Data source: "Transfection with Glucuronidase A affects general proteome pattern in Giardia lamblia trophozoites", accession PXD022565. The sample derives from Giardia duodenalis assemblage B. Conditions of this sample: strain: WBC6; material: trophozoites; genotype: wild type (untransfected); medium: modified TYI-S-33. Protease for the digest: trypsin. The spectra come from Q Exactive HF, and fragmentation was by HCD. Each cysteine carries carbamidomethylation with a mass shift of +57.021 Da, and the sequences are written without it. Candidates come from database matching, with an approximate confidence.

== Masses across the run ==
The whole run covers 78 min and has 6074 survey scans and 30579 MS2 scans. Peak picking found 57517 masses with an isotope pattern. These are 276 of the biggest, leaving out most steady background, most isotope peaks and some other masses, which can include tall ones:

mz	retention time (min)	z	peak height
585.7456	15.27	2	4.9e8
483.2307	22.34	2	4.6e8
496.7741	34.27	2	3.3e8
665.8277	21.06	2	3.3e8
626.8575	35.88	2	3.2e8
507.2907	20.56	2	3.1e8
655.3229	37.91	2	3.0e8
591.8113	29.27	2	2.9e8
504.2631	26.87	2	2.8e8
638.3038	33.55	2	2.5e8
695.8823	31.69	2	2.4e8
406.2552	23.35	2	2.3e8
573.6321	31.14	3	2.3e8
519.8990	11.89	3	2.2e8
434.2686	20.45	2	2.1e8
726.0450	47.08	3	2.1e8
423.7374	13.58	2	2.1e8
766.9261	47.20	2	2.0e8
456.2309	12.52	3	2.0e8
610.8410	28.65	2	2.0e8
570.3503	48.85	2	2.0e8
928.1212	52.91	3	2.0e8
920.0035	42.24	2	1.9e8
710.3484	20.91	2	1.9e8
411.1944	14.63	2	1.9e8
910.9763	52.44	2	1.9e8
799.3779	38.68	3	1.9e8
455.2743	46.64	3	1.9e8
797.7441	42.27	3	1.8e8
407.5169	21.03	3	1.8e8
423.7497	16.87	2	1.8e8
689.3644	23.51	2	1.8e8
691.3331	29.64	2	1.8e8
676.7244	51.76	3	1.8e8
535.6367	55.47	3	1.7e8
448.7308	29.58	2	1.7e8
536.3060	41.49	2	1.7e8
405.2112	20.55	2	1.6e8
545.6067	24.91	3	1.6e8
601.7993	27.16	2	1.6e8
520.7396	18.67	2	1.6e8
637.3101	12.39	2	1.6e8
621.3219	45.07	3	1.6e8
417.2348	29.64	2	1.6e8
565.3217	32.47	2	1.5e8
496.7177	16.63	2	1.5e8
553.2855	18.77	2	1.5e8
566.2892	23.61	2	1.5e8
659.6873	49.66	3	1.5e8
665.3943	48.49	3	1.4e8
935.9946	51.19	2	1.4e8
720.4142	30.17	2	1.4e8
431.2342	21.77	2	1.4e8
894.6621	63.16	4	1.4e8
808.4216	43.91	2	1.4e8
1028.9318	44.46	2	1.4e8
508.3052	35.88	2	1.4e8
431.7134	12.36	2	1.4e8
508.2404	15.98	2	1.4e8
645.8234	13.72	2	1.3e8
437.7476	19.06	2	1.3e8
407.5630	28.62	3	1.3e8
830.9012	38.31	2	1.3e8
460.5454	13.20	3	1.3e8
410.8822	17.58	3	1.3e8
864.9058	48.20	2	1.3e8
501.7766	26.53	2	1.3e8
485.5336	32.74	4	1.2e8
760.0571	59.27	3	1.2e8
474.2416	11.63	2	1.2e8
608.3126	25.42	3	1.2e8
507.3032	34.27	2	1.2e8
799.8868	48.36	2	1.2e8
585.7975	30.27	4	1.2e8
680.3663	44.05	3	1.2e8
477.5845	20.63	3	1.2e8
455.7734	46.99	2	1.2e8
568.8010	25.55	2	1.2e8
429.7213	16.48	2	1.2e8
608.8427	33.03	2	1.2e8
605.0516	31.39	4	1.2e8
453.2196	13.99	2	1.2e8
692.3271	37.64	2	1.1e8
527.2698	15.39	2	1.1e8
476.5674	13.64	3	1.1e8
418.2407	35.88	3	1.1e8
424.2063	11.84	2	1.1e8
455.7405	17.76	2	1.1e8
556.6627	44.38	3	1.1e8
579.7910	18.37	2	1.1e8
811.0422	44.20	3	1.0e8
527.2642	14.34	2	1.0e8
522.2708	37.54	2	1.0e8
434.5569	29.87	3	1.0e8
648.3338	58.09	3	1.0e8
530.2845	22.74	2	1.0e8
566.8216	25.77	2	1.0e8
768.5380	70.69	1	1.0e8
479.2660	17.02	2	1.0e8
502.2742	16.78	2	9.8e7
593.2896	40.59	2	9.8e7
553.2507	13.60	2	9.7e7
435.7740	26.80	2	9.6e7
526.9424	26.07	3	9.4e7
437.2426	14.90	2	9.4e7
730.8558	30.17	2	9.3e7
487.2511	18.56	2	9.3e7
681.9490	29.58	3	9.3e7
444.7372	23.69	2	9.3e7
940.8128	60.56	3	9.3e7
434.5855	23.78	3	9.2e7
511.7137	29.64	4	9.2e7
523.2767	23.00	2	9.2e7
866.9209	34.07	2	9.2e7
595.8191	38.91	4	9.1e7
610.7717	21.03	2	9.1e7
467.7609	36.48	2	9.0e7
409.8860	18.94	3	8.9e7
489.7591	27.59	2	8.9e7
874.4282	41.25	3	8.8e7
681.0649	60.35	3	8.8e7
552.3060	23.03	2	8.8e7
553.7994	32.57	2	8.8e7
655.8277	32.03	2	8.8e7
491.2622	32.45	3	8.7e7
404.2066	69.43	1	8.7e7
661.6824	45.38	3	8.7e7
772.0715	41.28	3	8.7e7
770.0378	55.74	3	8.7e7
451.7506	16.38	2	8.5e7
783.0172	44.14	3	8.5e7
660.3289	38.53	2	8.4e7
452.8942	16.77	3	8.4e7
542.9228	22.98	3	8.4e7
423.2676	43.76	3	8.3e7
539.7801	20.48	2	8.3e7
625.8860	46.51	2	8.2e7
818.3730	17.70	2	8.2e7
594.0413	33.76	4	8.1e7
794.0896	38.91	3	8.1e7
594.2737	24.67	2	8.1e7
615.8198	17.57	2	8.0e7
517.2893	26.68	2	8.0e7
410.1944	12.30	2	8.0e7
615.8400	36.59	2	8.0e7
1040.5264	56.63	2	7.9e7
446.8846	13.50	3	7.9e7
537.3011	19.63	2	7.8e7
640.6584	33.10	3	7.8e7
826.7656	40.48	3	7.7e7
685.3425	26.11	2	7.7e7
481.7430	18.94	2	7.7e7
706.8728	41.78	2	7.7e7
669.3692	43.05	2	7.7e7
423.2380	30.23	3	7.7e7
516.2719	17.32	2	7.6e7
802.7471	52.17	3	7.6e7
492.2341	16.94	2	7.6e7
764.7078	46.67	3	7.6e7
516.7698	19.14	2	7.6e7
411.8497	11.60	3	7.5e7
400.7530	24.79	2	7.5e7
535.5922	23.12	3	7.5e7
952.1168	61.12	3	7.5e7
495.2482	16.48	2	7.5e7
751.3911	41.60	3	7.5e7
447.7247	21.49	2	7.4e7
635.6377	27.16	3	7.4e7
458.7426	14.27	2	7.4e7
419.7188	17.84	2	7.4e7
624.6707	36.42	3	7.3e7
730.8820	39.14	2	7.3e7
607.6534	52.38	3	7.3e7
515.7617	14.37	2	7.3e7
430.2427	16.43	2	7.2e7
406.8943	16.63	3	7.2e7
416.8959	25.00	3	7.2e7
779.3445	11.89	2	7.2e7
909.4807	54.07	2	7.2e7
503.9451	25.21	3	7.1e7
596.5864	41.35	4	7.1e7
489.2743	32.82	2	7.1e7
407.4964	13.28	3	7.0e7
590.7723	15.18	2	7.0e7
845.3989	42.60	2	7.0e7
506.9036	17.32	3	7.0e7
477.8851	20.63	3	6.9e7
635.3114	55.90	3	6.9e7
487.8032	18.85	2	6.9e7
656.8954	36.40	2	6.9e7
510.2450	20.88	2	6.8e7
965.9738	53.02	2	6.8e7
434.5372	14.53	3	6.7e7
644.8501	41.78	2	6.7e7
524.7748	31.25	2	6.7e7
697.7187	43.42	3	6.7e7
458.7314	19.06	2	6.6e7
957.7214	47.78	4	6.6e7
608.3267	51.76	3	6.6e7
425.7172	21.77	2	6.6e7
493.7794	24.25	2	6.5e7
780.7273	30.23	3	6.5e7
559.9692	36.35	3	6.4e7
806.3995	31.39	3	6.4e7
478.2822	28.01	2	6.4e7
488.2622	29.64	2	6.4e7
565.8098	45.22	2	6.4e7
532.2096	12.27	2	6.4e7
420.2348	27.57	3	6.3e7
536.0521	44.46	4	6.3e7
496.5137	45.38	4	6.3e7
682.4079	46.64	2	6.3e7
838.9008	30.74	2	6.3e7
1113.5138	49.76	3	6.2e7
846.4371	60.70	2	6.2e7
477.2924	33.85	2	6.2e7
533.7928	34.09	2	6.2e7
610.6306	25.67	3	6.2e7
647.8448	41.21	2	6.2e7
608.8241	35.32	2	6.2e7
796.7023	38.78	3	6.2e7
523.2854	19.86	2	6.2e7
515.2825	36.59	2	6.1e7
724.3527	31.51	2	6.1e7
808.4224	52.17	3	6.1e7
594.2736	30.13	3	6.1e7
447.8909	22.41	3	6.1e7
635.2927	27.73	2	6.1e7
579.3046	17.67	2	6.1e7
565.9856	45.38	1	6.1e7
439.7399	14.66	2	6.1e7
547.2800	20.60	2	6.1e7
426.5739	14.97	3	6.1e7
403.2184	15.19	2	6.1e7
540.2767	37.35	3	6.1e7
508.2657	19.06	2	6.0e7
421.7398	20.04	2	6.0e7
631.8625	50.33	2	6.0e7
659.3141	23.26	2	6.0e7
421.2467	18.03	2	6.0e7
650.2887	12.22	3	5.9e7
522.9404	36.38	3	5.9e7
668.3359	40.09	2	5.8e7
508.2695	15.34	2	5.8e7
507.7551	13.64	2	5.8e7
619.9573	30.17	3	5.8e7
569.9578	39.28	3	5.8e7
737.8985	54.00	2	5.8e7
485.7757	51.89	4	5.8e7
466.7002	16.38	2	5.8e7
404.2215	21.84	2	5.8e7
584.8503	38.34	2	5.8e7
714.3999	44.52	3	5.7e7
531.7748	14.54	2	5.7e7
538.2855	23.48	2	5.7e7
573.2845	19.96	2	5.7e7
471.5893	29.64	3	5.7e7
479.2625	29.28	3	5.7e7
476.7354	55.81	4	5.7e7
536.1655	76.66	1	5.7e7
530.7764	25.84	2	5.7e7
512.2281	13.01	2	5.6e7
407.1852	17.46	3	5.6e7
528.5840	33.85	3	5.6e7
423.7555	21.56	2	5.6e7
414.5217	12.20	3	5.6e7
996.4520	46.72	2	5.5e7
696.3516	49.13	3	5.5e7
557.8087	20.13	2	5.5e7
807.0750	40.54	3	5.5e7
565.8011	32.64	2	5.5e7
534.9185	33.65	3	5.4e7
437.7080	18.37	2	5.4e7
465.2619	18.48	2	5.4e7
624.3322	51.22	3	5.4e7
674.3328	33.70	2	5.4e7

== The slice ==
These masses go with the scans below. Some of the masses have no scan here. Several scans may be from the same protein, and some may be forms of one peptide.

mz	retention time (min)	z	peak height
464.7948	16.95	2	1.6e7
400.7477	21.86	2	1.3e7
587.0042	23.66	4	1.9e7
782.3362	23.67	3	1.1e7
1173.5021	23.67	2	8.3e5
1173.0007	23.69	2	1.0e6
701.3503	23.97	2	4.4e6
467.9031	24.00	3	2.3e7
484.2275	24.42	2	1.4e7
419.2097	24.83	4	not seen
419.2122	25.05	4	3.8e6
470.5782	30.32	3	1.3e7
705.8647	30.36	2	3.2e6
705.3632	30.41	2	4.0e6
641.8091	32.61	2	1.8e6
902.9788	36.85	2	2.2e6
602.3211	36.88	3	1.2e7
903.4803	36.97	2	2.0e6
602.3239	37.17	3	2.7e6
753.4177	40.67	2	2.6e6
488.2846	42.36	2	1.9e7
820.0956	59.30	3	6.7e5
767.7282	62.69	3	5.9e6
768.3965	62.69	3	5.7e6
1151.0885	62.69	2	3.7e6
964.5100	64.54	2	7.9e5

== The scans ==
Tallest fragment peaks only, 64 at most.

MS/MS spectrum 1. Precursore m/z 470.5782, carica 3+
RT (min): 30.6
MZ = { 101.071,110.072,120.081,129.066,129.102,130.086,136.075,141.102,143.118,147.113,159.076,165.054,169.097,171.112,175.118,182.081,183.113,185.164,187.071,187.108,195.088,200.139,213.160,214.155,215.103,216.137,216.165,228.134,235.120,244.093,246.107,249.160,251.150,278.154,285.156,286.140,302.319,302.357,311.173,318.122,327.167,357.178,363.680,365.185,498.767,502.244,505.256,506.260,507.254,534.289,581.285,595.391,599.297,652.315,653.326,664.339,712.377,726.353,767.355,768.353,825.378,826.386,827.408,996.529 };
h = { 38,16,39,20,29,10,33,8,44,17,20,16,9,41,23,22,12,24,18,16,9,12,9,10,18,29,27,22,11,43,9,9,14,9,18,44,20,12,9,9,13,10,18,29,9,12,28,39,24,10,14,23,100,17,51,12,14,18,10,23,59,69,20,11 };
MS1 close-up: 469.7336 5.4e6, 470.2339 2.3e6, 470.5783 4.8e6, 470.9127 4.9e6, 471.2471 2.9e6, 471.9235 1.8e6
Assignments:
147.11 y1+ +K
278.15 y2+ +M
365.19 y3+ +S
502.24 y4+ +H
599.30 y5+ +P
712.38 y6+ +I
996.53 y9+ +GLN
498.77 y9++
534.29 y10++ +A
129.07 b2+ +GA
228.13 b3+ +V
129.10 y1-H2O+
130.09 y1-NH3+
581.29 y5-H2O+
101.07 a2+
200.14 a3+
244.09 internal-DAG
285.16 internal-GLN
286.14 internal-AVD
357.18 internal-AVDA
110.07 immonium H
Suggested sequence: GAVDAGLNIPHSMK [near certain]

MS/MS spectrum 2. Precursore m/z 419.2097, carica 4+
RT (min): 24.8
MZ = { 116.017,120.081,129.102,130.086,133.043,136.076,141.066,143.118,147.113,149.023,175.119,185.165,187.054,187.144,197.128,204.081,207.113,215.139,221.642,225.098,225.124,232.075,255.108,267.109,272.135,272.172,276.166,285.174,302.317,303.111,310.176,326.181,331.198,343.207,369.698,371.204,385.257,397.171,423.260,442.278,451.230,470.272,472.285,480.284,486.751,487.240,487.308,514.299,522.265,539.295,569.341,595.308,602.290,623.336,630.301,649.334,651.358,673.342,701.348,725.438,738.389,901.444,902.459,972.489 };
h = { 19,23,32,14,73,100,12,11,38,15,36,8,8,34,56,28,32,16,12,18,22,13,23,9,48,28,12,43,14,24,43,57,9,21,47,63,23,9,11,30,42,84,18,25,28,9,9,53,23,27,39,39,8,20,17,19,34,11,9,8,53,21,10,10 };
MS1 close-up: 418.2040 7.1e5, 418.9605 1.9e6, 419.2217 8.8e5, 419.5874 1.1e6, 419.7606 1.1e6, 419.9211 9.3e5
Assignments:
175.12 y1+ +R
272.17 y2+ +P
385.26 y3+ +L
514.30 y4+ +E
651.36 y5+ +H
326.18 y5++
738.39 y6+ +S
369.70 y6++
451.23 y7++ +Y
972.49 y8+ +A
486.75 y8++
522.27 y9++ +A
272.14 b2+ +DR
371.20 b3+ +V
470.27 b4+ +V
630.30 b5+ +C
255.11 b2-NH3+
343.21 a3+
442.28 a4+
204.08 internal-CA-CO
225.10 internal-SH
232.08 internal-CA
267.11 internal-HE
303.11 internal-CAA
133.04 immonium C(cam)
136.08 immonium Y
Suggested sequence: DRVVCAAYSHELPR isolated at M+1 [near certain]

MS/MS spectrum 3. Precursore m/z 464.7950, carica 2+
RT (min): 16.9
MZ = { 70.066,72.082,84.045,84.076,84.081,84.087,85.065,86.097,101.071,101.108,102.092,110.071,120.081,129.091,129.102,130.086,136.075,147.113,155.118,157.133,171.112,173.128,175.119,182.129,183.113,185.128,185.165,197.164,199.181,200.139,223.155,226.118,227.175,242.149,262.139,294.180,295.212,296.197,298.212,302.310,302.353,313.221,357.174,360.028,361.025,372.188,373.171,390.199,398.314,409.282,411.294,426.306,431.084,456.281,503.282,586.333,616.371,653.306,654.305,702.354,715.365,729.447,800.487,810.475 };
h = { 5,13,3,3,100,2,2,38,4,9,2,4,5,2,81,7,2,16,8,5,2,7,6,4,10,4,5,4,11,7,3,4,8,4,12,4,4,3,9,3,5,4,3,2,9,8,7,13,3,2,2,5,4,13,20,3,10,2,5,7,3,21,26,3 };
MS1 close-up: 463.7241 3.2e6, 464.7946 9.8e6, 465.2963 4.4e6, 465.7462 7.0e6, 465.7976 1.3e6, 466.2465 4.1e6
Assignments:
147.11 y1+ +K
262.14 y2+ +D
390.20 y3+ +Q
503.28 y4+ +I
616.37 y5+ +I
729.45 y6+ +L
800.49 y7+ +A
200.14 b2+ +KA
313.22 b3+ +L
426.31 b4+ +I
129.10 y1-H2O+
130.09 y1-NH3+
372.19 y3-H2O+
373.17 y3-NH3+
182.13 b2-H2O+
183.11 b2-NH3+
295.21 b3-H2O+
296.20 b3-NH3+
409.28 b4-NH3+
101.11 a1+
398.31 a4+
456.28 parent-NH3++
298.21 internal-ALI
357.17 internal-IQD
411.29 internal-ALII
84.05 immonium Q-NH3
84.08 immonium K-NH3
86.10 immonium L/I
101.07 immonium Q
Suggested sequence: KALIIQDK [near certain]

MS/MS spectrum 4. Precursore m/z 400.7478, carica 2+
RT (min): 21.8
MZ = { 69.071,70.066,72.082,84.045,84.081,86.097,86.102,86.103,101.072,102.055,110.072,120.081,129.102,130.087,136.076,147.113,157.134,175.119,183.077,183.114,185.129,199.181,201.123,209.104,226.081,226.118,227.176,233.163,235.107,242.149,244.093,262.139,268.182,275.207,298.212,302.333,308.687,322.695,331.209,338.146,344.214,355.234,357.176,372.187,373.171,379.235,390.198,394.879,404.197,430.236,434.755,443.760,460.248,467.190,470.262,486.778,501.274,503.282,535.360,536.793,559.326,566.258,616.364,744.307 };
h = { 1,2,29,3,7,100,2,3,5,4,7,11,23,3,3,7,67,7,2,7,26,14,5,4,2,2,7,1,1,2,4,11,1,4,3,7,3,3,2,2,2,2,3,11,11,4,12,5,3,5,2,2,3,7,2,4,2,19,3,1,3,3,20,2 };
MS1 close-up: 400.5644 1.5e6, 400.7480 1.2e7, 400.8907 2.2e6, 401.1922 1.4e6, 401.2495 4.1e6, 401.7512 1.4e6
Compared with scan 3, the neutral mass is about 128.09 Da lighter. Shared peaks include scan 3's y1+, y2+, y3+, y4+ and y5+. Shifted by that mass: that scan's b3+ to 185.13 (b2+ here), b4+ to 298.21 (b3+ here).
Assignments:
147.11 y1+ +K
262.14 y2+ +D
390.20 y3+ +Q
503.28 y4+ +I
616.36 y5+ +I
308.69 y5++
185.13 b2+ +AL
298.21 b3+ +I
129.10 y1-H2O+
130.09 y1-NH3+
372.19 y3-H2O+
373.17 y3-NH3+
157.13 a2+
199.18 internal-LI-CO
227.18 internal-LI
242.15 internal-IQ
244.09 internal-QD
355.23 internal-IIQ
357.18 internal-IQD
470.26 internal-IIQD
84.05 immonium Q-NH3
84.08 immonium K-NH3
86.10 immonium L/I
101.07 immonium Q
Suggested sequence: ALIIQDK [near certain]

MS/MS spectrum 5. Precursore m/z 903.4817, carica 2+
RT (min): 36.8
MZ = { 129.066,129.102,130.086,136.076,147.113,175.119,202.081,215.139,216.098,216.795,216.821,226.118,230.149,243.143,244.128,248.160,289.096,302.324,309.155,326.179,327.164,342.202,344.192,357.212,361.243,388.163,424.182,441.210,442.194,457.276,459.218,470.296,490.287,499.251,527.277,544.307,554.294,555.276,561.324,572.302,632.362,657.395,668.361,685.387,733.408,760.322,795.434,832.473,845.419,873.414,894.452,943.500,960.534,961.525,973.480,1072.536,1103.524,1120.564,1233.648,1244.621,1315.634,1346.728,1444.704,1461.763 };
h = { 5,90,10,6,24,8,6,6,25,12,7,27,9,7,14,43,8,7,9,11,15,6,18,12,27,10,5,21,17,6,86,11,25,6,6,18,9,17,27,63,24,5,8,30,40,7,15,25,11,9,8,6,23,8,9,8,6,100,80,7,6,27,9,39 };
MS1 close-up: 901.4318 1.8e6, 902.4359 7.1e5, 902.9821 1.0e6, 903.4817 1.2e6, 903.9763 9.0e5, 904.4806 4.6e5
Assignments:
147.11 y1+ +K
248.16 y2+ +T
361.24 y3+ +L
490.29 y4+ +E
561.32 y5+ +A
632.36 y6+ +A
733.41 y7+ +T
832.47 y8+ +V
960.53 y9+ +Q
1120.56 y10+ +C
1233.65 y11+ +I
1346.73 y12+ +I
1461.76 y13+ +D
795.43 y14++ +K
216.10 b2+ +TN
344.19 b3+ +K
459.22 b4+ +D
572.30 b5+ +I
685.39 b6+ +I
845.42 b7+ +C
973.48 b8+ +Q
1072.54 b9+ +V
1244.62 b11+ +TA
1444.70 b13+ +AE
129.10 y1-H2O+
130.09 y1-NH3+
230.15 y2-H2O+
943.50 y9-NH3+
326.18 b3-H2O+
327.16 b3-NH3+
441.21 b4-H2O+
442.19 b4-NH3+
554.29 b5-H2O+
555.28 b5-NH3+
668.36 b6-NH3+
544.31 a5+
657.40 a6+
215.14 internal-LT
243.14 internal-NK
244.13 internal-KD
289.10 internal-CQ
342.20 internal-DII
357.21 internal-KDI
388.16 internal-CQV
470.30 internal-KDII
Suggested sequence: TNKDIICQVTAAELTK isolated at M+1 [near certain]

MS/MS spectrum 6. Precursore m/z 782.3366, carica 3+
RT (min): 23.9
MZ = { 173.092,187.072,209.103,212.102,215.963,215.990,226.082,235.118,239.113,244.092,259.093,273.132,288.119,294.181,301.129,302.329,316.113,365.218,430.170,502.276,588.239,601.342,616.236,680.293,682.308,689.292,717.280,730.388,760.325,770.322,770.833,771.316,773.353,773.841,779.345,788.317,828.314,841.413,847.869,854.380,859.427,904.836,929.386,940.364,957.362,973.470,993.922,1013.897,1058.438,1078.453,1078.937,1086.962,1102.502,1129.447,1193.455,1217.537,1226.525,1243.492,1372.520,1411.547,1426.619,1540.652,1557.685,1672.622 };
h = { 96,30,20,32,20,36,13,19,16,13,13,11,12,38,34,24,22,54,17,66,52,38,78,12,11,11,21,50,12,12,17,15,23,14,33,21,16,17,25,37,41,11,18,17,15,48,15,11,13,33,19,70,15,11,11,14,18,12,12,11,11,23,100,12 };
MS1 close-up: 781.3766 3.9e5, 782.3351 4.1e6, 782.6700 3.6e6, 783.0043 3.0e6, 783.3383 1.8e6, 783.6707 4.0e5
Assignments:
294.18 y2+ +FK
365.22 y3+ +A
502.28 y4+ +H
601.34 y5+ +V
730.39 y6+ +E
859.43 y7+ +E
973.47 y8+ +N
1102.50 y9+ +E
1557.69 y13+
779.35 y13++
847.87 y14++ +H
993.92 y16++ +EY
1058.44 y17++ +E
1086.96 y18++ +G
173.09 b2+ +AT
788.32 b7+
1129.45 b10+ +PDE
1243.49 b11+ +N
1372.52 b12+ +E
841.41 y7-H2O+
1540.65 y13-NH3+
770.83 y13-NH3++
1078.45 y18-NH3++
212.10 b3-H2O+
760.33 a7+
187.07 internal-GE
209.10 internal-HA
226.08 internal-EN-H2O
235.12 internal-HP
244.09 internal-EN
259.09 internal-EE
273.13 internal-YH-CO
288.12 internal-TGE
301.13 internal-YH
316.11 internal-GEE
430.17 internal-EYH
Suggested sequence: ATGEEYHPDENENEEVHAFK [near certain]

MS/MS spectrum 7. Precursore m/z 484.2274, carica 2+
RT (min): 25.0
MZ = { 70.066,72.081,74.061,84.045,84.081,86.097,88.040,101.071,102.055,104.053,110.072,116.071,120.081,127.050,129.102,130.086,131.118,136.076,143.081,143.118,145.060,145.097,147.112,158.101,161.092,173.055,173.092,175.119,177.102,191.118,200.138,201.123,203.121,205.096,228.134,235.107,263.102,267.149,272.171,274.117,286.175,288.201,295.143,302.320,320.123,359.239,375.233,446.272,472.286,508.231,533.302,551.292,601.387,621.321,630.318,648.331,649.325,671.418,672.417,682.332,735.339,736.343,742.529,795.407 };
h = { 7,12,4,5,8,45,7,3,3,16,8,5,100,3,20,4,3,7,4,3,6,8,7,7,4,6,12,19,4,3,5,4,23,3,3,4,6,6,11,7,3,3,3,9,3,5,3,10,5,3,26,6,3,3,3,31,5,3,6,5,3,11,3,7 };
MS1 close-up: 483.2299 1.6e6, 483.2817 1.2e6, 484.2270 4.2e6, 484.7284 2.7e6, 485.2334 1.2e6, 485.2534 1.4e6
Assignments:
175.12 y1+ +R
288.20 y2+ +L
359.24 y3+ +A
446.27 y4+ +S
533.30 y5+ +S
648.33 y6+ +D
795.41 y7+ +F
173.06 b2+ +DG
320.12 b3+ +F
630.32 y6-H2O+
88.04 a1+
145.06 a2+
177.10 internal-GF-CO
205.10 internal-GF
235.11 internal-FD-CO
263.10 internal-FD
86.10 immonium L/I
120.08 immonium F
Suggested sequence: DGFDSSALR [near certain]

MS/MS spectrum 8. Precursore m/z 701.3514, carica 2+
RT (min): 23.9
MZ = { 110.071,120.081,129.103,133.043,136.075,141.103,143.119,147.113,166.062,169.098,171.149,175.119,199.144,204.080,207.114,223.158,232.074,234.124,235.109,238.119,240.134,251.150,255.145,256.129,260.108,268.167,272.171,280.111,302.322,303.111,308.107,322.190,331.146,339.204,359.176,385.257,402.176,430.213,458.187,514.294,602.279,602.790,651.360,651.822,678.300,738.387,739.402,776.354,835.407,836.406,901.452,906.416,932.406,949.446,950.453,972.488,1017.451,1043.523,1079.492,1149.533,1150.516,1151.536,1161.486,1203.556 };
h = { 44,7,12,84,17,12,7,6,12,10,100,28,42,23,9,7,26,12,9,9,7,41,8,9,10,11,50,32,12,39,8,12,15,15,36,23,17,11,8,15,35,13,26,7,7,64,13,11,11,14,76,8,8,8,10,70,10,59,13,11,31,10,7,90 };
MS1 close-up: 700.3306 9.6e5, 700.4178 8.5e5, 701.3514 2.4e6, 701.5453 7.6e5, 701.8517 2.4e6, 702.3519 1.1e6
Assignments:
175.12 y1+ +R
272.17 y2+ +P
385.26 y3+ +L
514.29 y4+ +E
651.36 y5+ +H
738.39 y6+ +S
901.45 y7+ +Y
972.49 y8+ +A
1043.52 y9+ +A
1203.56 y10+ +C
602.28 y10++
651.82 y11++ +V
199.14 b2+ +VV
359.18 b3+ +C
430.21 b4+ +A
1017.45 b9+
255.15 y2-NH3+
171.15 a2+
204.08 internal-CA-CO
207.11 internal-AY-CO
232.07 internal-CA
235.11 internal-AY
260.11 internal-VC
303.11 internal-CAA
110.07 immonium H
133.04 immonium C(cam)
136.08 immonium Y
Suggested sequence: VVCAAYSHELPR [near certain]

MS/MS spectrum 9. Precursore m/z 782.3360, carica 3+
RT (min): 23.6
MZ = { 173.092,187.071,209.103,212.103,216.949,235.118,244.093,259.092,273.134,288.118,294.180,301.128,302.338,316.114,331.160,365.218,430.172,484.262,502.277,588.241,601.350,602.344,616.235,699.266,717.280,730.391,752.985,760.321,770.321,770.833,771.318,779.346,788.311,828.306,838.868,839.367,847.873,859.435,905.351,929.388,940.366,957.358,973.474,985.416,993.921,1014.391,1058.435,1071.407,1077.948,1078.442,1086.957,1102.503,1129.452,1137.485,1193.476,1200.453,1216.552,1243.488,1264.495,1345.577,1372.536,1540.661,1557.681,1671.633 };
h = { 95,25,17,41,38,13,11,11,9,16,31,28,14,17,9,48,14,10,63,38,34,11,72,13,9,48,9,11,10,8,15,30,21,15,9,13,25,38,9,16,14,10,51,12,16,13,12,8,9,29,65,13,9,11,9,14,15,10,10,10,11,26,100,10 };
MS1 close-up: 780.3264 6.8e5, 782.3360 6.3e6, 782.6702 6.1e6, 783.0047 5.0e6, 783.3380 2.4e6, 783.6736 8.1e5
The same precursor as scan 6 and at about the same time. Shared peaks include scan 6's y8+, y9+, y13+, y13++, y14++, y16++, y17++ and y18++.
Assignments:
294.18 y2+ +FK
365.22 y3+ +A
502.28 y4+ +H
601.35 y5+ +V
730.39 y6+ +E
859.44 y7+ +E
973.47 y8+ +N
1102.50 y9+ +E
1216.55 y10+ +N
1345.58 y11+ +E
1557.68 y13+ +PD
779.35 y13++
847.87 y14++ +H
929.39 y15++ +Y
993.92 y16++ +E
1058.44 y17++ +E
1086.96 y18++ +G
1137.49 y19++ +T
173.09 b2+ +AT
788.31 b7+
1129.45 b10+ +PDE
1243.49 b11+ +N
1372.54 b12+ +E
1540.66 y13-NH3+
770.83 y13-NH3++
838.87 y14-H2O++
839.37 y14-NH3++
985.42 y16-NH3++
1077.95 y18-H2O++
1078.44 y18-NH3++
212.10 b3-H2O+
770.32 b7-H2O+
760.32 a7+
187.07 internal-GE
209.10 internal-HA
235.12 internal-HP
244.09 internal-EN
259.09 internal-EE
273.13 internal-YH-CO
288.12 internal-TGE
301.13 internal-YH
316.11 internal-GEE
430.17 internal-EYH
Suggested sequence: ATGEEYHPDENENEEVHAFK [near certain]

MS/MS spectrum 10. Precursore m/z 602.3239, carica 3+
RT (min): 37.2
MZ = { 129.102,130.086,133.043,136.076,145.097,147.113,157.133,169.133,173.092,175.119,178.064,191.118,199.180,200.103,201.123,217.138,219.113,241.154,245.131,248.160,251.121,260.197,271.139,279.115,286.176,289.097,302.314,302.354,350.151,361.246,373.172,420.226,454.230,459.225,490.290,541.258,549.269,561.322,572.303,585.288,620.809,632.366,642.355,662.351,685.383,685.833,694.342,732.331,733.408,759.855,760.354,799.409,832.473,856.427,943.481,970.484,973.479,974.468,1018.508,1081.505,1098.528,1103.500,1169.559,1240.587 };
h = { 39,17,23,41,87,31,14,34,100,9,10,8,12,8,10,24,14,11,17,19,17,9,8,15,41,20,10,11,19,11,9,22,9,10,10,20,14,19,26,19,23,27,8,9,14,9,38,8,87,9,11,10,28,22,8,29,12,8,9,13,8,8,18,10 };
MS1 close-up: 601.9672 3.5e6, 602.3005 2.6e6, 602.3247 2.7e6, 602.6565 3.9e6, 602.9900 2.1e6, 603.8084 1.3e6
Assignments:
147.11 y1+ +K
248.16 y2+ +T
361.25 y3+ +L
490.29 y4+ +E
561.32 y5+ +A
632.37 y6+ +A
733.41 y7+ +T
832.47 y8+ +V
459.23 b4+
572.30 b5+ +I
685.38 b6+ +I
973.48 b8+ +CQ
129.10 y1-H2O+
130.09 y1-NH3+
373.17 internal-TAAE
133.04 immonium C(cam)
Suggested sequence: TNKDIICQVTAAELTK [very likely]
Another precursor seems to contribute: TALMFAAQNGHLECIK, charge 3, m/z 601.97; its peaks: b2+ 173.09, y2+ 260.20, b3+ 286.18, y3+ 420.23, y4+ 549.27, y5+ 662.35, y6+ 799.41, y7+ 856.43, y9+ 1098.53

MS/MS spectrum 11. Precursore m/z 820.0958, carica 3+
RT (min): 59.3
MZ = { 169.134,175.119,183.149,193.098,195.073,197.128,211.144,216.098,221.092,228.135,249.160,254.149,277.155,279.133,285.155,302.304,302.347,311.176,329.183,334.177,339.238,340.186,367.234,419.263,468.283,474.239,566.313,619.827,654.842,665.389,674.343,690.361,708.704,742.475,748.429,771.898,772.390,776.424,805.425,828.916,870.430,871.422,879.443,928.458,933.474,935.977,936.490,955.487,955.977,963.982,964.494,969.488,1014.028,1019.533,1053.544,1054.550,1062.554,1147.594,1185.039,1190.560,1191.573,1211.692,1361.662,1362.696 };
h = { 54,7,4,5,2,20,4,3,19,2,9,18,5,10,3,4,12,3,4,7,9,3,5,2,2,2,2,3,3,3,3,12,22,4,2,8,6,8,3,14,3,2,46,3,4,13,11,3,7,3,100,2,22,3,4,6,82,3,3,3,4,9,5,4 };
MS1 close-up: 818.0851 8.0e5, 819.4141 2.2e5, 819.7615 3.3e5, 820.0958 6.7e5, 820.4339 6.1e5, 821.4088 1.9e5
Assignments:
175.12 y1+ +R
654.84 y12++
690.36 y13++ +A
771.90 y14++ +Y
828.92 y15++ +N
879.44 y16++ +T
935.98 y17++ +L
964.49 y18++ +G
1014.03 y19++ +V
1062.55 y20++ +P
708.70 y20+++
1147.59 y22++ +GI
221.09 b2+ +YG
334.18 b3+ +I
1362.70 y13-NH3+
870.43 y16-H2O++
955.49 y18-H2O++
955.98 y18-NH3++
1053.54 y20-H2O++
193.10 a2+
169.13 internal-PV-CO
183.15 internal-IP-CO
197.13 internal-PV
211.14 internal-IP
216.10 internal-TN
254.15 internal-PVG
329.18 internal-LTN
367.23 internal-GIPV
468.28 internal-PVGLT
Suggested sequence: YGIPVGLTNYAAAYATGLLCGRR isolated at M+1 [near certain]

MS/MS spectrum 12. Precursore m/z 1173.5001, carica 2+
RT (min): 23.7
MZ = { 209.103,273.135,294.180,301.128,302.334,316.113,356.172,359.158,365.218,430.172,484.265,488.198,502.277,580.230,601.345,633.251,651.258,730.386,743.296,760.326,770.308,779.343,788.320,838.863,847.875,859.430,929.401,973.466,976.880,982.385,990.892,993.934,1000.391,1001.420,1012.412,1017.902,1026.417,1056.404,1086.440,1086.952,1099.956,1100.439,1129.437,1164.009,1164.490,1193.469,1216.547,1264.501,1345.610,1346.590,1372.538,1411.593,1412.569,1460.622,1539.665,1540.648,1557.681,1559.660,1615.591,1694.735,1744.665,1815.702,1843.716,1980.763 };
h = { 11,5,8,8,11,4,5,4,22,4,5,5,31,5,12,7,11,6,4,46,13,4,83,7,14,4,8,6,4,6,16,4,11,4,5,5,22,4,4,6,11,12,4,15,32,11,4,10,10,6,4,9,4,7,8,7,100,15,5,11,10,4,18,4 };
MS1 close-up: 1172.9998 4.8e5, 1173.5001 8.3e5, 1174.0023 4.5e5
Assignments:
294.18 y2+ +FK
365.22 y3+ +A
502.28 y4+ +H
601.35 y5+ +V
730.39 y6+ +E
859.43 y7+ +E
973.47 y8+ +N
1216.55 y10+ +NE
1345.61 y11+ +E
1460.62 y12+ +D
1557.68 y13+ +P
779.34 y13++
1694.74 y14+ +H
847.88 y14++
929.40 y15++ +Y
993.93 y16++ +E
1086.95 y18++ +GE
359.16 b4+
488.20 b5+ +E
651.26 b6+ +Y
788.32 b7+ +H
1000.39 b9+ +PD
1129.44 b10+ +E
1372.54 b12+ +NE
1615.59 b14+ +NE
1744.67 b15+ +E
1843.72 b16+ +V
1980.76 b17+ +H
990.89 b17++
1026.42 b18++ +A
1099.96 b19++ +F
484.27 y4-H2O+
1539.67 y13-H2O+
1540.65 y13-NH3+
838.86 y14-H2O++
633.25 b6-H2O+
770.31 b7-H2O+
982.39 b9-H2O+
1017.90 b18-NH3++
760.33 a7+
1164.01 parent-H2O++
1164.49 parent-NH3++
209.10 internal-HA
273.14 internal-YH-CO
301.13 internal-YH
316.11 internal-GEE
356.17 internal-HAF
430.17 internal-EYH
Suggested sequence: ATGEEYHPDENENEEVHAFK isolated at M+1 [near certain]

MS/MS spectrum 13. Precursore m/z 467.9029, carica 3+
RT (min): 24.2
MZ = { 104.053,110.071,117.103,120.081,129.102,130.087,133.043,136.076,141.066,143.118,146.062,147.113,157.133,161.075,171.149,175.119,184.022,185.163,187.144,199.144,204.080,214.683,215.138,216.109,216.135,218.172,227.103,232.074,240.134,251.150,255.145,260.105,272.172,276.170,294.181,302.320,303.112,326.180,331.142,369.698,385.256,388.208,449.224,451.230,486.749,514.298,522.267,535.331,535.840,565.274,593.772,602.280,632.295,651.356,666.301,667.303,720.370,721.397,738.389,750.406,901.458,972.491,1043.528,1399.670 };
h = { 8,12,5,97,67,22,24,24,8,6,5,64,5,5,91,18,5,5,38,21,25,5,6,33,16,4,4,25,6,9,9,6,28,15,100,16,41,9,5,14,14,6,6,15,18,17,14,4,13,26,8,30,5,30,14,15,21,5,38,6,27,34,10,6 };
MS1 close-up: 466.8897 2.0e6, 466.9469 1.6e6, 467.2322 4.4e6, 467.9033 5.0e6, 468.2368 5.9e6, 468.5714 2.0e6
The same neutral mass as scan 8, in a different charge state and at about the same time. Shared peaks include scan 8's y3+, y4+, y5+, y6+, y7+, y8+, y9+ and y10++.
Assignments:
175.12 y1+ +R
272.17 y2+ +P
385.26 y3+ +L
514.30 y4+ +E
651.36 y5+ +H
326.18 y5++
738.39 y6+ +S
369.70 y6++
901.46 y7+ +Y
451.23 y7++
972.49 y8+ +A
486.75 y8++
1043.53 y9+ +A
522.27 y9++
602.28 y10++ +C
199.14 b2+ +VV
255.15 y2-NH3+
593.77 y10-NH3++
171.15 a2+
303.11 internal-CAA
331.14 internal-VCA
110.07 immonium H
133.04 immonium C(cam)
136.08 immonium Y
Suggested sequence: VVCAAYSHELPR [near certain]

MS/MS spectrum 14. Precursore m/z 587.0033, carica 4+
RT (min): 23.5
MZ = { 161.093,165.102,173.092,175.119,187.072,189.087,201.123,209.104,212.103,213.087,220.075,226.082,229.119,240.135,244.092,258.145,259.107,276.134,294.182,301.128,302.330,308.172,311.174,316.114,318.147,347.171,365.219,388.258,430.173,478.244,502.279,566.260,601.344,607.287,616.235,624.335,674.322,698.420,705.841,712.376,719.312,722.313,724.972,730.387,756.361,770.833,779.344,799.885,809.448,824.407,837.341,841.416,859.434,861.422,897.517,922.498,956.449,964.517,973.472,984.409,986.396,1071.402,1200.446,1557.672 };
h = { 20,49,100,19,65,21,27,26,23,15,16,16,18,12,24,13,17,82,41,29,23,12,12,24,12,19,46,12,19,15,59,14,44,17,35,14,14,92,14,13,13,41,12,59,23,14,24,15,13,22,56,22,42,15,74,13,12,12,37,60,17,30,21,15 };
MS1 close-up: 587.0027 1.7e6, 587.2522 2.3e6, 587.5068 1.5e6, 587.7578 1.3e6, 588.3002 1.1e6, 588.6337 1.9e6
Same neutral mass as scan 9, at another charge and at about the same time. Shared peaks include that scan's y3+, y4+, y5+, y6+, y7+, y8+, y13+ and y13++.
Assignments:
294.18 y2+ +FK
365.22 y3+ +A
502.28 y4+ +H
601.34 y5+ +V
201.12 y5+++
730.39 y6+ +E
859.43 y7+ +E
973.47 y8+ +N
1557.67 y13+
779.34 y13++
724.97 y18+++
173.09 b2+ +AT
712.38 y6-H2O+
841.42 y7-H2O+
956.45 y8-NH3+
478.24 y8-H2O++
722.31 y12-NH3++
770.83 y13-NH3++
212.10 b3-H2O+
308.17 internal-VHA
316.11 internal-GEE
430.17 internal-EYH
Suggested sequence: ATGEEYHPDENENEEVHAFK [very likely]
Another precursor seems to contribute: FQAQPNVIQK, charge 2, m/z 586.83; its peaks: b2+ 276.13, b3+ 347.17, y3+ 388.26, y6+ 698.42, y8+ 897.52

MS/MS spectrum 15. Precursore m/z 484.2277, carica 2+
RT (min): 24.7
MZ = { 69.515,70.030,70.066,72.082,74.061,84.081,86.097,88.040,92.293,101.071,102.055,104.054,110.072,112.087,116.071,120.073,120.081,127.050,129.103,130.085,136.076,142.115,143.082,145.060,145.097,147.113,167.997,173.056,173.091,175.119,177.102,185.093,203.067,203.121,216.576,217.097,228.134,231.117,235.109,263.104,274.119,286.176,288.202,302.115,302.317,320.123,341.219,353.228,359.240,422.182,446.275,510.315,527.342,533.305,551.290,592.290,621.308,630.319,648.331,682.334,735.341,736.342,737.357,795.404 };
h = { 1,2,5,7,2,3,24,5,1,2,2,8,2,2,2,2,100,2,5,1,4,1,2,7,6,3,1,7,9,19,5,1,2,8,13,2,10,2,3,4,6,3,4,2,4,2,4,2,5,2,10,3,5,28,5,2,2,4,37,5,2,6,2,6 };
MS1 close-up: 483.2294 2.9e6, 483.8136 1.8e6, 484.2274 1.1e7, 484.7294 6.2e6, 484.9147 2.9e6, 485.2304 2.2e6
Same precursor as scan 7 and at about the same time. Shared peaks include scan 7's b3+, y1+, y2+, y3+, y4+, y5+, y6+ and y7+.
Assignments:
175.12 y1+ +R
288.20 y2+ +L
359.24 y3+ +A
446.28 y4+ +S
533.31 y5+ +S
648.33 y6+ +D
795.40 y7+ +F
173.06 b2+ +DG
320.12 b3+ +F
630.32 y6-H2O+
302.12 b3-H2O+
88.04 a1+
145.06 a2+
203.07 internal-DS
235.11 internal-FD-CO
263.10 internal-FD
86.10 immonium L/I
112.09 immonium R-NH3
120.08 immonium F
Suggested sequence: DGFDSSALR [near certain]

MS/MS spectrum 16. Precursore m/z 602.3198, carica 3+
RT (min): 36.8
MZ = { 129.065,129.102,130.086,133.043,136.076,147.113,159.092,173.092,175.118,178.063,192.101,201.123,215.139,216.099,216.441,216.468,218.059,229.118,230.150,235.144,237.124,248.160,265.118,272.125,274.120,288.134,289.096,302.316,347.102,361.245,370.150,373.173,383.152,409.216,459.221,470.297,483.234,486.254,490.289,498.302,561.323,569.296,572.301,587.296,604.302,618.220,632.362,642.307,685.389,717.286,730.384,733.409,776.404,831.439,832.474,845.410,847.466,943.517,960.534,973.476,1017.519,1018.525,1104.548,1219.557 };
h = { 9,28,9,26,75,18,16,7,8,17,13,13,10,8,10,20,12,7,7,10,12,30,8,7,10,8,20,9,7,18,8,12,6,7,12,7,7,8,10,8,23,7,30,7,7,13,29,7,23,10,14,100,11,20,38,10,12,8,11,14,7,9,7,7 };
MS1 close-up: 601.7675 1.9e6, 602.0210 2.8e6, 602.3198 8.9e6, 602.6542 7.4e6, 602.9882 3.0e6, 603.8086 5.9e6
The same precursor as scan 10 and at about the same time. The peaks in common include scan 10's y1+, y2+, y3+, y4+, y5+, y6+, y7+ and y8+.
Assignments:
147.11 y1+ +K
248.16 y2+ +T
361.25 y3+ +L
490.29 y4+ +E
561.32 y5+ +A
632.36 y6+ +A
733.41 y7+ +T
832.47 y8+ +V
960.53 y9+ +Q
216.10 b2+ +TN
459.22 b4+ +KD
572.30 b5+ +I
685.39 b6+ +I
845.41 b7+ +C
973.48 b8+ +Q
587.30 b10++ +VT
129.10 y1-H2O+
130.09 y1-NH3+
230.15 y2-H2O+
943.52 y9-NH3+
173.09 internal-TA
201.12 internal-VT
215.14 internal-LT
229.12 internal-DI
272.13 internal-AAE
274.12 internal-IC
289.10 internal-CQ
373.17 internal-TAAE
470.30 internal-KDII
133.04 immonium C(cam)
Suggested sequence: TNKDIICQVTAAELTK [near certain]

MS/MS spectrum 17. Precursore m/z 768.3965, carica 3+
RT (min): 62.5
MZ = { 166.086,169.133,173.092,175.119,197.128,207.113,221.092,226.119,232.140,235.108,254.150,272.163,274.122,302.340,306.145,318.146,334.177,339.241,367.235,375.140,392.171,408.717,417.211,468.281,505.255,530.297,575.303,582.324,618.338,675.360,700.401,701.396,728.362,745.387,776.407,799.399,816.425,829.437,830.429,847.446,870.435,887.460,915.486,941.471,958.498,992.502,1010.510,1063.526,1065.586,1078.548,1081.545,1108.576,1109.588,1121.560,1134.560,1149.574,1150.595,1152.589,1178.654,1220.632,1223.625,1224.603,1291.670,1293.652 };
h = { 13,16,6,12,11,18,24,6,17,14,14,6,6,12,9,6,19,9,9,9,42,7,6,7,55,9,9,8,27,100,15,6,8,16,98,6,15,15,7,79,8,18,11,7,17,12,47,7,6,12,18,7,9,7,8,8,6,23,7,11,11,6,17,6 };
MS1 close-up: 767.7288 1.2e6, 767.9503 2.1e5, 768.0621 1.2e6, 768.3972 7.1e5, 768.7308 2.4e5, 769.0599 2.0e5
Assignments:
175.12 y1+ +R
232.14 y2+ +G
392.17 y3+ +C
505.26 y4+ +L
618.34 y5+ +L
675.36 y6+ +G
776.41 y7+ +T
847.45 y8+ +A
1010.51 y9+ +Y
1081.55 y10+ +A
1152.59 y11+ +A
1223.63 y12+ +A
221.09 b2+ +YG
334.18 b3+ +I
530.30 b5+ +PV
700.40 b7+ +GL
915.49 b9+ +TN
1078.55 b10+ +Y
1220.63 b12+ +AA
1291.67 b13+ +A
375.14 y3-NH3+
829.44 y8-H2O+
992.50 y9-H2O+
1063.53 y10-H2O+
169.13 internal-PV-CO
173.09 internal-AT
197.13 internal-PV
207.11 internal-YA-CO
235.11 internal-YA
254.15 internal-PVG
274.12 internal-LC
306.15 internal-YAA
367.24 internal-GIPV
468.28 internal-PVGLT
582.32 internal-PVGLTN
Suggested sequence: YGIPVGLTNYAAAYATGLLCGR isolated at M+2 [near certain]

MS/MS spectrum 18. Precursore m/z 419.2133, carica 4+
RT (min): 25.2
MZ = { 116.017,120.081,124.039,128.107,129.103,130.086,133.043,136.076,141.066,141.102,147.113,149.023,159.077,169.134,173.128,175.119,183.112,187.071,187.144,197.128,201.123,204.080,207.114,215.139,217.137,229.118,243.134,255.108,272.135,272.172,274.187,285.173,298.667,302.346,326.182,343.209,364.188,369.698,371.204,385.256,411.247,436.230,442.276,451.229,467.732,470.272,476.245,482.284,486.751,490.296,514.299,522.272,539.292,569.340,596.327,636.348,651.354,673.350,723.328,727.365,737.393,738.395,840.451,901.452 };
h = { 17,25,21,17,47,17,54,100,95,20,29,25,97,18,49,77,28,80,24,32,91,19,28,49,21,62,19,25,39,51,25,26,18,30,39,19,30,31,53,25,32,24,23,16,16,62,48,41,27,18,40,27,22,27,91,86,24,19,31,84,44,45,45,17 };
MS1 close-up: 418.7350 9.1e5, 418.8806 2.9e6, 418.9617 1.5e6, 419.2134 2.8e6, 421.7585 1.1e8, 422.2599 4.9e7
Assignments:
175.12 y1+ +R
272.17 y2+ +P
385.26 y3+ +L
514.30 y4+ +E
651.35 y5+ +H
326.18 y5++
738.40 y6+ +S
369.70 y6++
901.45 y7+ +Y
451.23 y7++
486.75 y8++ +A
522.27 y9++ +A
272.14 b2+ +DR
371.20 b3+ +V
470.27 b4+ +V
255.11 b2-NH3+
343.21 a3+
442.28 a4+
133.04 immonium C(cam)
136.08 immonium Y
Suggested sequence: DRVVCAAYSHELPR isolated at M+1 [near certain]

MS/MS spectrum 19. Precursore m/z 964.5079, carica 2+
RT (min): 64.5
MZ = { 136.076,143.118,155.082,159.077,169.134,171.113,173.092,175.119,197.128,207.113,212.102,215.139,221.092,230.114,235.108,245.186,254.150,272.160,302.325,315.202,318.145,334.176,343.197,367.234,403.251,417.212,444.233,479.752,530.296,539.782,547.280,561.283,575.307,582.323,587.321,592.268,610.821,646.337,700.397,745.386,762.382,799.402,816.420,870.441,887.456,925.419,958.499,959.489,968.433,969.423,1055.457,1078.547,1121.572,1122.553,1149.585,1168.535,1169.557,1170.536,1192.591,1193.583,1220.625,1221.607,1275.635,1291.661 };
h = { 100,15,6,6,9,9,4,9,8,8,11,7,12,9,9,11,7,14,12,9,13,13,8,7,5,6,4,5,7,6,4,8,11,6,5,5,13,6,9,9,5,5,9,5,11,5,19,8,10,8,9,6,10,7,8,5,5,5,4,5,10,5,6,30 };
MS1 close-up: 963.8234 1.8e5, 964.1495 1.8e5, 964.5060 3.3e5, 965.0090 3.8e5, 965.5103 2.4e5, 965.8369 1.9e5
Assignments:
245.19 y2+ +LL
403.25 y4+ +TG
221.09 b2+ +YG
334.18 b3+ +I
530.30 b5+ +PV
587.32 b6+ +G
700.40 b7+ +L
1078.55 b10+ +TNY
1149.59 b11+ +A
1220.63 b12+ +A
1291.66 b13+ +A
212.10 internal-ATG-H2O
230.11 internal-ATG
254.15 internal-PVG
272.16 internal-GLT
343.20 internal-ATGL
367.23 internal-GIPV
582.32 internal-PVGLTN
136.08 immonium Y
Suggested sequence: YGIPVGLTNYAAAYATGLL [near certain]

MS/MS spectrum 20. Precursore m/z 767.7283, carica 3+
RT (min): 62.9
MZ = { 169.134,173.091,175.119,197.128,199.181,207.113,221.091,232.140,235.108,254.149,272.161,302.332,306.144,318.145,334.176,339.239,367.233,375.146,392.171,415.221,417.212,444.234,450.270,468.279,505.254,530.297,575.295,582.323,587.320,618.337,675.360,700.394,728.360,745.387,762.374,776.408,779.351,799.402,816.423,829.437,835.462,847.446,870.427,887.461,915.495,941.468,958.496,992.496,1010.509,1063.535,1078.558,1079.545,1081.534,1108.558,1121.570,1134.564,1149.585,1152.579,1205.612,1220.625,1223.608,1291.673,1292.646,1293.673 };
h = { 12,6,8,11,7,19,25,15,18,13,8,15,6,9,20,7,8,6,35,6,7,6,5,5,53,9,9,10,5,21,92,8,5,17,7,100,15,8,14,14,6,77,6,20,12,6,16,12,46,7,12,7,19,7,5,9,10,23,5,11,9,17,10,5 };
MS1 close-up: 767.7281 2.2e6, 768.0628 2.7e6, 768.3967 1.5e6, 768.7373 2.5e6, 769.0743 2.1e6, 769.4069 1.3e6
Compared with scan 19, this peptide measures about 373.16 Da heavier. The peaks in common include scan 19's b3+, b5+, b6+, b7+, b10+, b11+, b12+ and b13+. Moved by the same mass: that scan's y2+ to 618.34 (y5+ here), y4+ to 776.41 (y7+ here).
Assignments:
175.12 y1+ +R
232.14 y2+ +G
392.17 y3+ +C
505.25 y4+ +L
618.34 y5+ +L
675.36 y6+ +G
776.41 y7+ +T
847.45 y8+ +A
1010.51 y9+ +Y
1081.53 y10+ +A
1152.58 y11+ +A
1223.61 y12+ +A
221.09 b2+ +YG
334.18 b3+ +I
530.30 b5+ +PV
587.32 b6+ +G
700.39 b7+ +L
915.50 b9+ +TN
1078.56 b10+ +Y
1149.59 b11+ +A
1220.63 b12+ +A
1291.67 b13+ +A
375.15 y3-NH3+
829.44 y8-H2O+
415.22 y8-H2O++
992.50 y9-H2O+
1063.54 y10-H2O+
1134.56 y11-H2O+
1205.61 y12-H2O+
169.13 internal-PV-CO
173.09 internal-AT
197.13 internal-PV
207.11 internal-YA-CO
235.11 internal-YA
254.15 internal-PVG
272.16 internal-GLT
306.14 internal-YAA
367.23 internal-GIPV
468.28 internal-PVGLT
582.32 internal-PVGLTN
Suggested sequence: YGIPVGLTNYAAAYATGLLCGR [near certain]

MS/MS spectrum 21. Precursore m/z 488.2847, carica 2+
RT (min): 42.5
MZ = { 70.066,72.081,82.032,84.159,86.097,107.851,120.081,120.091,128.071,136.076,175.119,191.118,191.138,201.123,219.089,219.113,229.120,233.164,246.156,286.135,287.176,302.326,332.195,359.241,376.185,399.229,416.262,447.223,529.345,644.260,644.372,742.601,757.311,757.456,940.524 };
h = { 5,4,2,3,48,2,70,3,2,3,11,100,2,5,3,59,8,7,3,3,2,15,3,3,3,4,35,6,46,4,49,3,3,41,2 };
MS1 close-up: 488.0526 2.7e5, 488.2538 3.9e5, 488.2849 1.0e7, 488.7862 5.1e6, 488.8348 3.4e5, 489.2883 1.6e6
Assignments:
175.12 y1+ +R
246.16 y2+ +A
359.24 y3+ +L
416.26 y4+ +G
529.35 y5+ +I
644.37 y6+ +D
757.46 y7+ +L
219.11 b2+ +AF
332.20 b3+ +L
447.22 b4+ +D
191.12 a2+
201.12 internal-LD-CO
229.12 internal-LD
376.19 internal-FLD
86.10 immonium L/I
120.08 immonium F
Suggested sequence: AFLDIGLAR [near certain]

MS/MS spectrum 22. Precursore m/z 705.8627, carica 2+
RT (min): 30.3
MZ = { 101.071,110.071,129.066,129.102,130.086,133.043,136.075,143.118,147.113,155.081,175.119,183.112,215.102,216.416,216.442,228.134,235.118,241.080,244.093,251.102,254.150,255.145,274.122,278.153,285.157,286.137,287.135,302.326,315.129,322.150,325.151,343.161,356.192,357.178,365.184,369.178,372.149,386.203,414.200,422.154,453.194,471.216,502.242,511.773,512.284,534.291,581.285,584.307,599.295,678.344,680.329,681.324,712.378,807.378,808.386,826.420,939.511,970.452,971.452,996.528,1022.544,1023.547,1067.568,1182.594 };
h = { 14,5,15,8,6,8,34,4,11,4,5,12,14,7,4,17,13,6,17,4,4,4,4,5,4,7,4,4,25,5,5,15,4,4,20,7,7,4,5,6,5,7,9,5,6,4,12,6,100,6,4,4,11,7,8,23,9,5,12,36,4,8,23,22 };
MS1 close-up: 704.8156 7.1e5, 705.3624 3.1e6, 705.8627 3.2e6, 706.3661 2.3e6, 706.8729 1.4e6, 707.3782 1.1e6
Assignments:
147.11 y1+ +K
278.15 y2+ +M
365.18 y3+ +S
502.24 y4+ +H
599.30 y5+ +P
712.38 y6+ +I
826.42 y7+ +N
939.51 y8+ +L
996.53 y9+ +G
1067.57 y10+ +A
534.29 y10++
1182.59 y11+ +D
129.07 b2+ +GA
228.13 b3+ +V
343.16 b4+ +D
414.20 b5+ +A
471.22 b6+ +G
584.31 b7+ +L
129.10 y1-H2O+
130.09 y1-NH3+
581.29 y5-H2O+
325.15 b4-H2O+
680.33 b8-H2O+
681.32 b8-NH3+
101.07 a2+
386.20 a5+
215.10 internal-VD
235.12 internal-PH
244.09 internal-DAG
285.16 internal-GLN
286.14 internal-AVD
322.15 internal-PHS
356.19 internal-AGLN
357.18 internal-AVDA
453.19 internal-PHSM
110.07 immonium H
Suggested sequence: GAVDAGLNIPHSMK isolated at M+1 [near certain]

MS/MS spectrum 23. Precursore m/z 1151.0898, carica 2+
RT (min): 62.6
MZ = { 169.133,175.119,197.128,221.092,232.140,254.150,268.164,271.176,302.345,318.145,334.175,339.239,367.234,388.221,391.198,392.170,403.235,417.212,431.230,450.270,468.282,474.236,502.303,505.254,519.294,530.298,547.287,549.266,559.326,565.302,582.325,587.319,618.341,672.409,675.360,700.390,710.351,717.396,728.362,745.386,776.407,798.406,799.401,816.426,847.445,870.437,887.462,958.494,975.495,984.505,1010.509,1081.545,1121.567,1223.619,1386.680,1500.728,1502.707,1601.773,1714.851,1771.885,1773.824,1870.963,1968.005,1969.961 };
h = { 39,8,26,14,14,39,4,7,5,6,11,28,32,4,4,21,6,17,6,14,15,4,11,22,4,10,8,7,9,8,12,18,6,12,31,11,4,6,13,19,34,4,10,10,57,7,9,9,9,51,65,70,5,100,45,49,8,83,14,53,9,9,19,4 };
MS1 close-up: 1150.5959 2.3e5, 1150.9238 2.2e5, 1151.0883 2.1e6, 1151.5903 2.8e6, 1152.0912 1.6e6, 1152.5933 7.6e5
Same neutral mass as scan 20, in a different charge state and at about the same time. The peaks in common include that scan's y4+, y5+, y6+, y7+, y8+, y9+, y10+ and y12+.
Assignments:
175.12 y1+ +R
232.14 y2+ +G
392.17 y3+ +C
505.25 y4+ +L
618.34 y5+ +L
675.36 y6+ +G
776.41 y7+ +T
847.45 y8+ +A
1010.51 y9+ +Y
1081.55 y10+ +A
1223.62 y12+ +AA
1386.68 y13+ +Y
1500.73 y14+ +N
1601.77 y15+ +T
1714.85 y16+ +L
1771.89 y17+ +G
1870.96 y18+ +V
1968.01 y19+ +P
984.51 y19++
221.09 b2+ +YG
334.18 b3+ +I
431.23 b4+ +P
530.30 b5+ +V
587.32 b6+ +G
975.50 y19-H2O++
403.24 a4+
502.30 a5+
559.33 a6+
169.13 internal-PV-CO
197.13 internal-PV
254.15 internal-PVG
268.16 internal-GIP
367.23 internal-GIPV
468.28 internal-PVGLT
582.33 internal-PVGLTN
Suggested sequence: YGIPVGLTNYAAAYATGLLCGR [near certain]

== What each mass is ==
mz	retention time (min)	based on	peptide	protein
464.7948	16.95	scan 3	KALIIQDK	LSU ribosomal protein/ L18p/L5e family (A0A132NPF9)
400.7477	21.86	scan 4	ALIIQDK	LSU ribosomal protein/ L18p/L5e family (A0A132NPF9)
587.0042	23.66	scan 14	ATGEEYHPDENENEEVHAFK	LSU ribosomal protein/ L18p/L5e family (A0A132NPF9)
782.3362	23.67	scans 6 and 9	ATGEEYHPDENENEEVHAFK	LSU ribosomal protein/ L18p/L5e family (A0A132NPF9)
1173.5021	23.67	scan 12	ATGEEYHPDENENEEVHAFK isolated at M+1	LSU ribosomal protein/ L18p/L5e family (A0A132NPF9)
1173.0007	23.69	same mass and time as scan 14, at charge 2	ATGEEYHPDENENEEVHAFK	LSU ribosomal protein/ L18p/L5e family (A0A132NPF9)
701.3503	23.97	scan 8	VVCAAYSHELPR	LSU ribosomal protein/ L18p/L5e family (A0A132NPF9)
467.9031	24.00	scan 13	VVCAAYSHELPR	LSU ribosomal protein/ L18p/L5e family (A0A132NPF9)
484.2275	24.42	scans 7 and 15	DGFDSSALR	LSU ribosomal protein/ L18p/L5e family (A0A132NPF9)
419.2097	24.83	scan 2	DRVVCAAYSHELPR isolated at M+1	LSU ribosomal protein/ L18p/L5e family (A0A132NPF9)
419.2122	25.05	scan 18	DRVVCAAYSHELPR isolated at M+1	LSU ribosomal protein/ L18p/L5e family (A0A132NPF9)
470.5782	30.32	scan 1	GAVDAGLNIPHSMK	LSU ribosomal protein/ L18p/L5e family (A0A132NPF9)
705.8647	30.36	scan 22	GAVDAGLNIPHSMK isolated at M+1	LSU ribosomal protein/ L18p/L5e family (A0A132NPF9)
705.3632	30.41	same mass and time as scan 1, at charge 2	GAVDAGLNIPHSMK	LSU ribosomal protein/ L18p/L5e family (A0A132NPF9)
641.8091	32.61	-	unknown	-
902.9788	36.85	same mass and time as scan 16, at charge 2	TNKDIICQVTAAELTK	LSU ribosomal protein/ L18p/L5e family (A0A132NPF9)
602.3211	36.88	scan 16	TNKDIICQVTAAELTK	LSU ribosomal protein/ L18p/L5e family (A0A132NPF9)
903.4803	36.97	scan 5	TNKDIICQVTAAELTK isolated at M+1	LSU ribosomal protein/ L18p/L5e family (A0A132NPF9)
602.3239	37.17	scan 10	TNKDIICQVTAAELTK	LSU ribosomal protein/ L18p/L5e family (A0A132NPF9)
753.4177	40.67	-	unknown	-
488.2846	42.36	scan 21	AFLDIGLAR	LSU ribosomal protein/ L18p/L5e family (A0A132NPF9)
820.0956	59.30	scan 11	YGIPVGLTNYAAAYATGLLCGRR isolated at M+1	LSU ribosomal protein/ L18p/L5e family (A0A132NPF9)
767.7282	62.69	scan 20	YGIPVGLTNYAAAYATGLLCGR	LSU ribosomal protein/ L18p/L5e family (A0A132NPF9)
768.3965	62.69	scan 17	YGIPVGLTNYAAAYATGLLCGR isolated at M+2	LSU ribosomal protein/ L18p/L5e family (A0A132NPF9)
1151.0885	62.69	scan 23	YGIPVGLTNYAAAYATGLLCGR	LSU ribosomal protein/ L18p/L5e family (A0A132NPF9)
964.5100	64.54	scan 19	YGIPVGLTNYAAAYATGLL	LSU ribosomal protein/ L18p/L5e family (A0A132NPF9)

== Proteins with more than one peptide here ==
- Scans 1, 2, 3, 4, 5, 6, 7, 8, 9, 10, 11, 12, 13, 14, 15, 16, 17, 18, 19, 20, 21, 22 and 23: 12 peptides of LSU ribosomal protein/ L18p/L5e family (QR46_4158, A0A132NPF9). These scans cover residues 34-41, 56-108, 132-160, 173-186 and 194-202 of its 297 residues.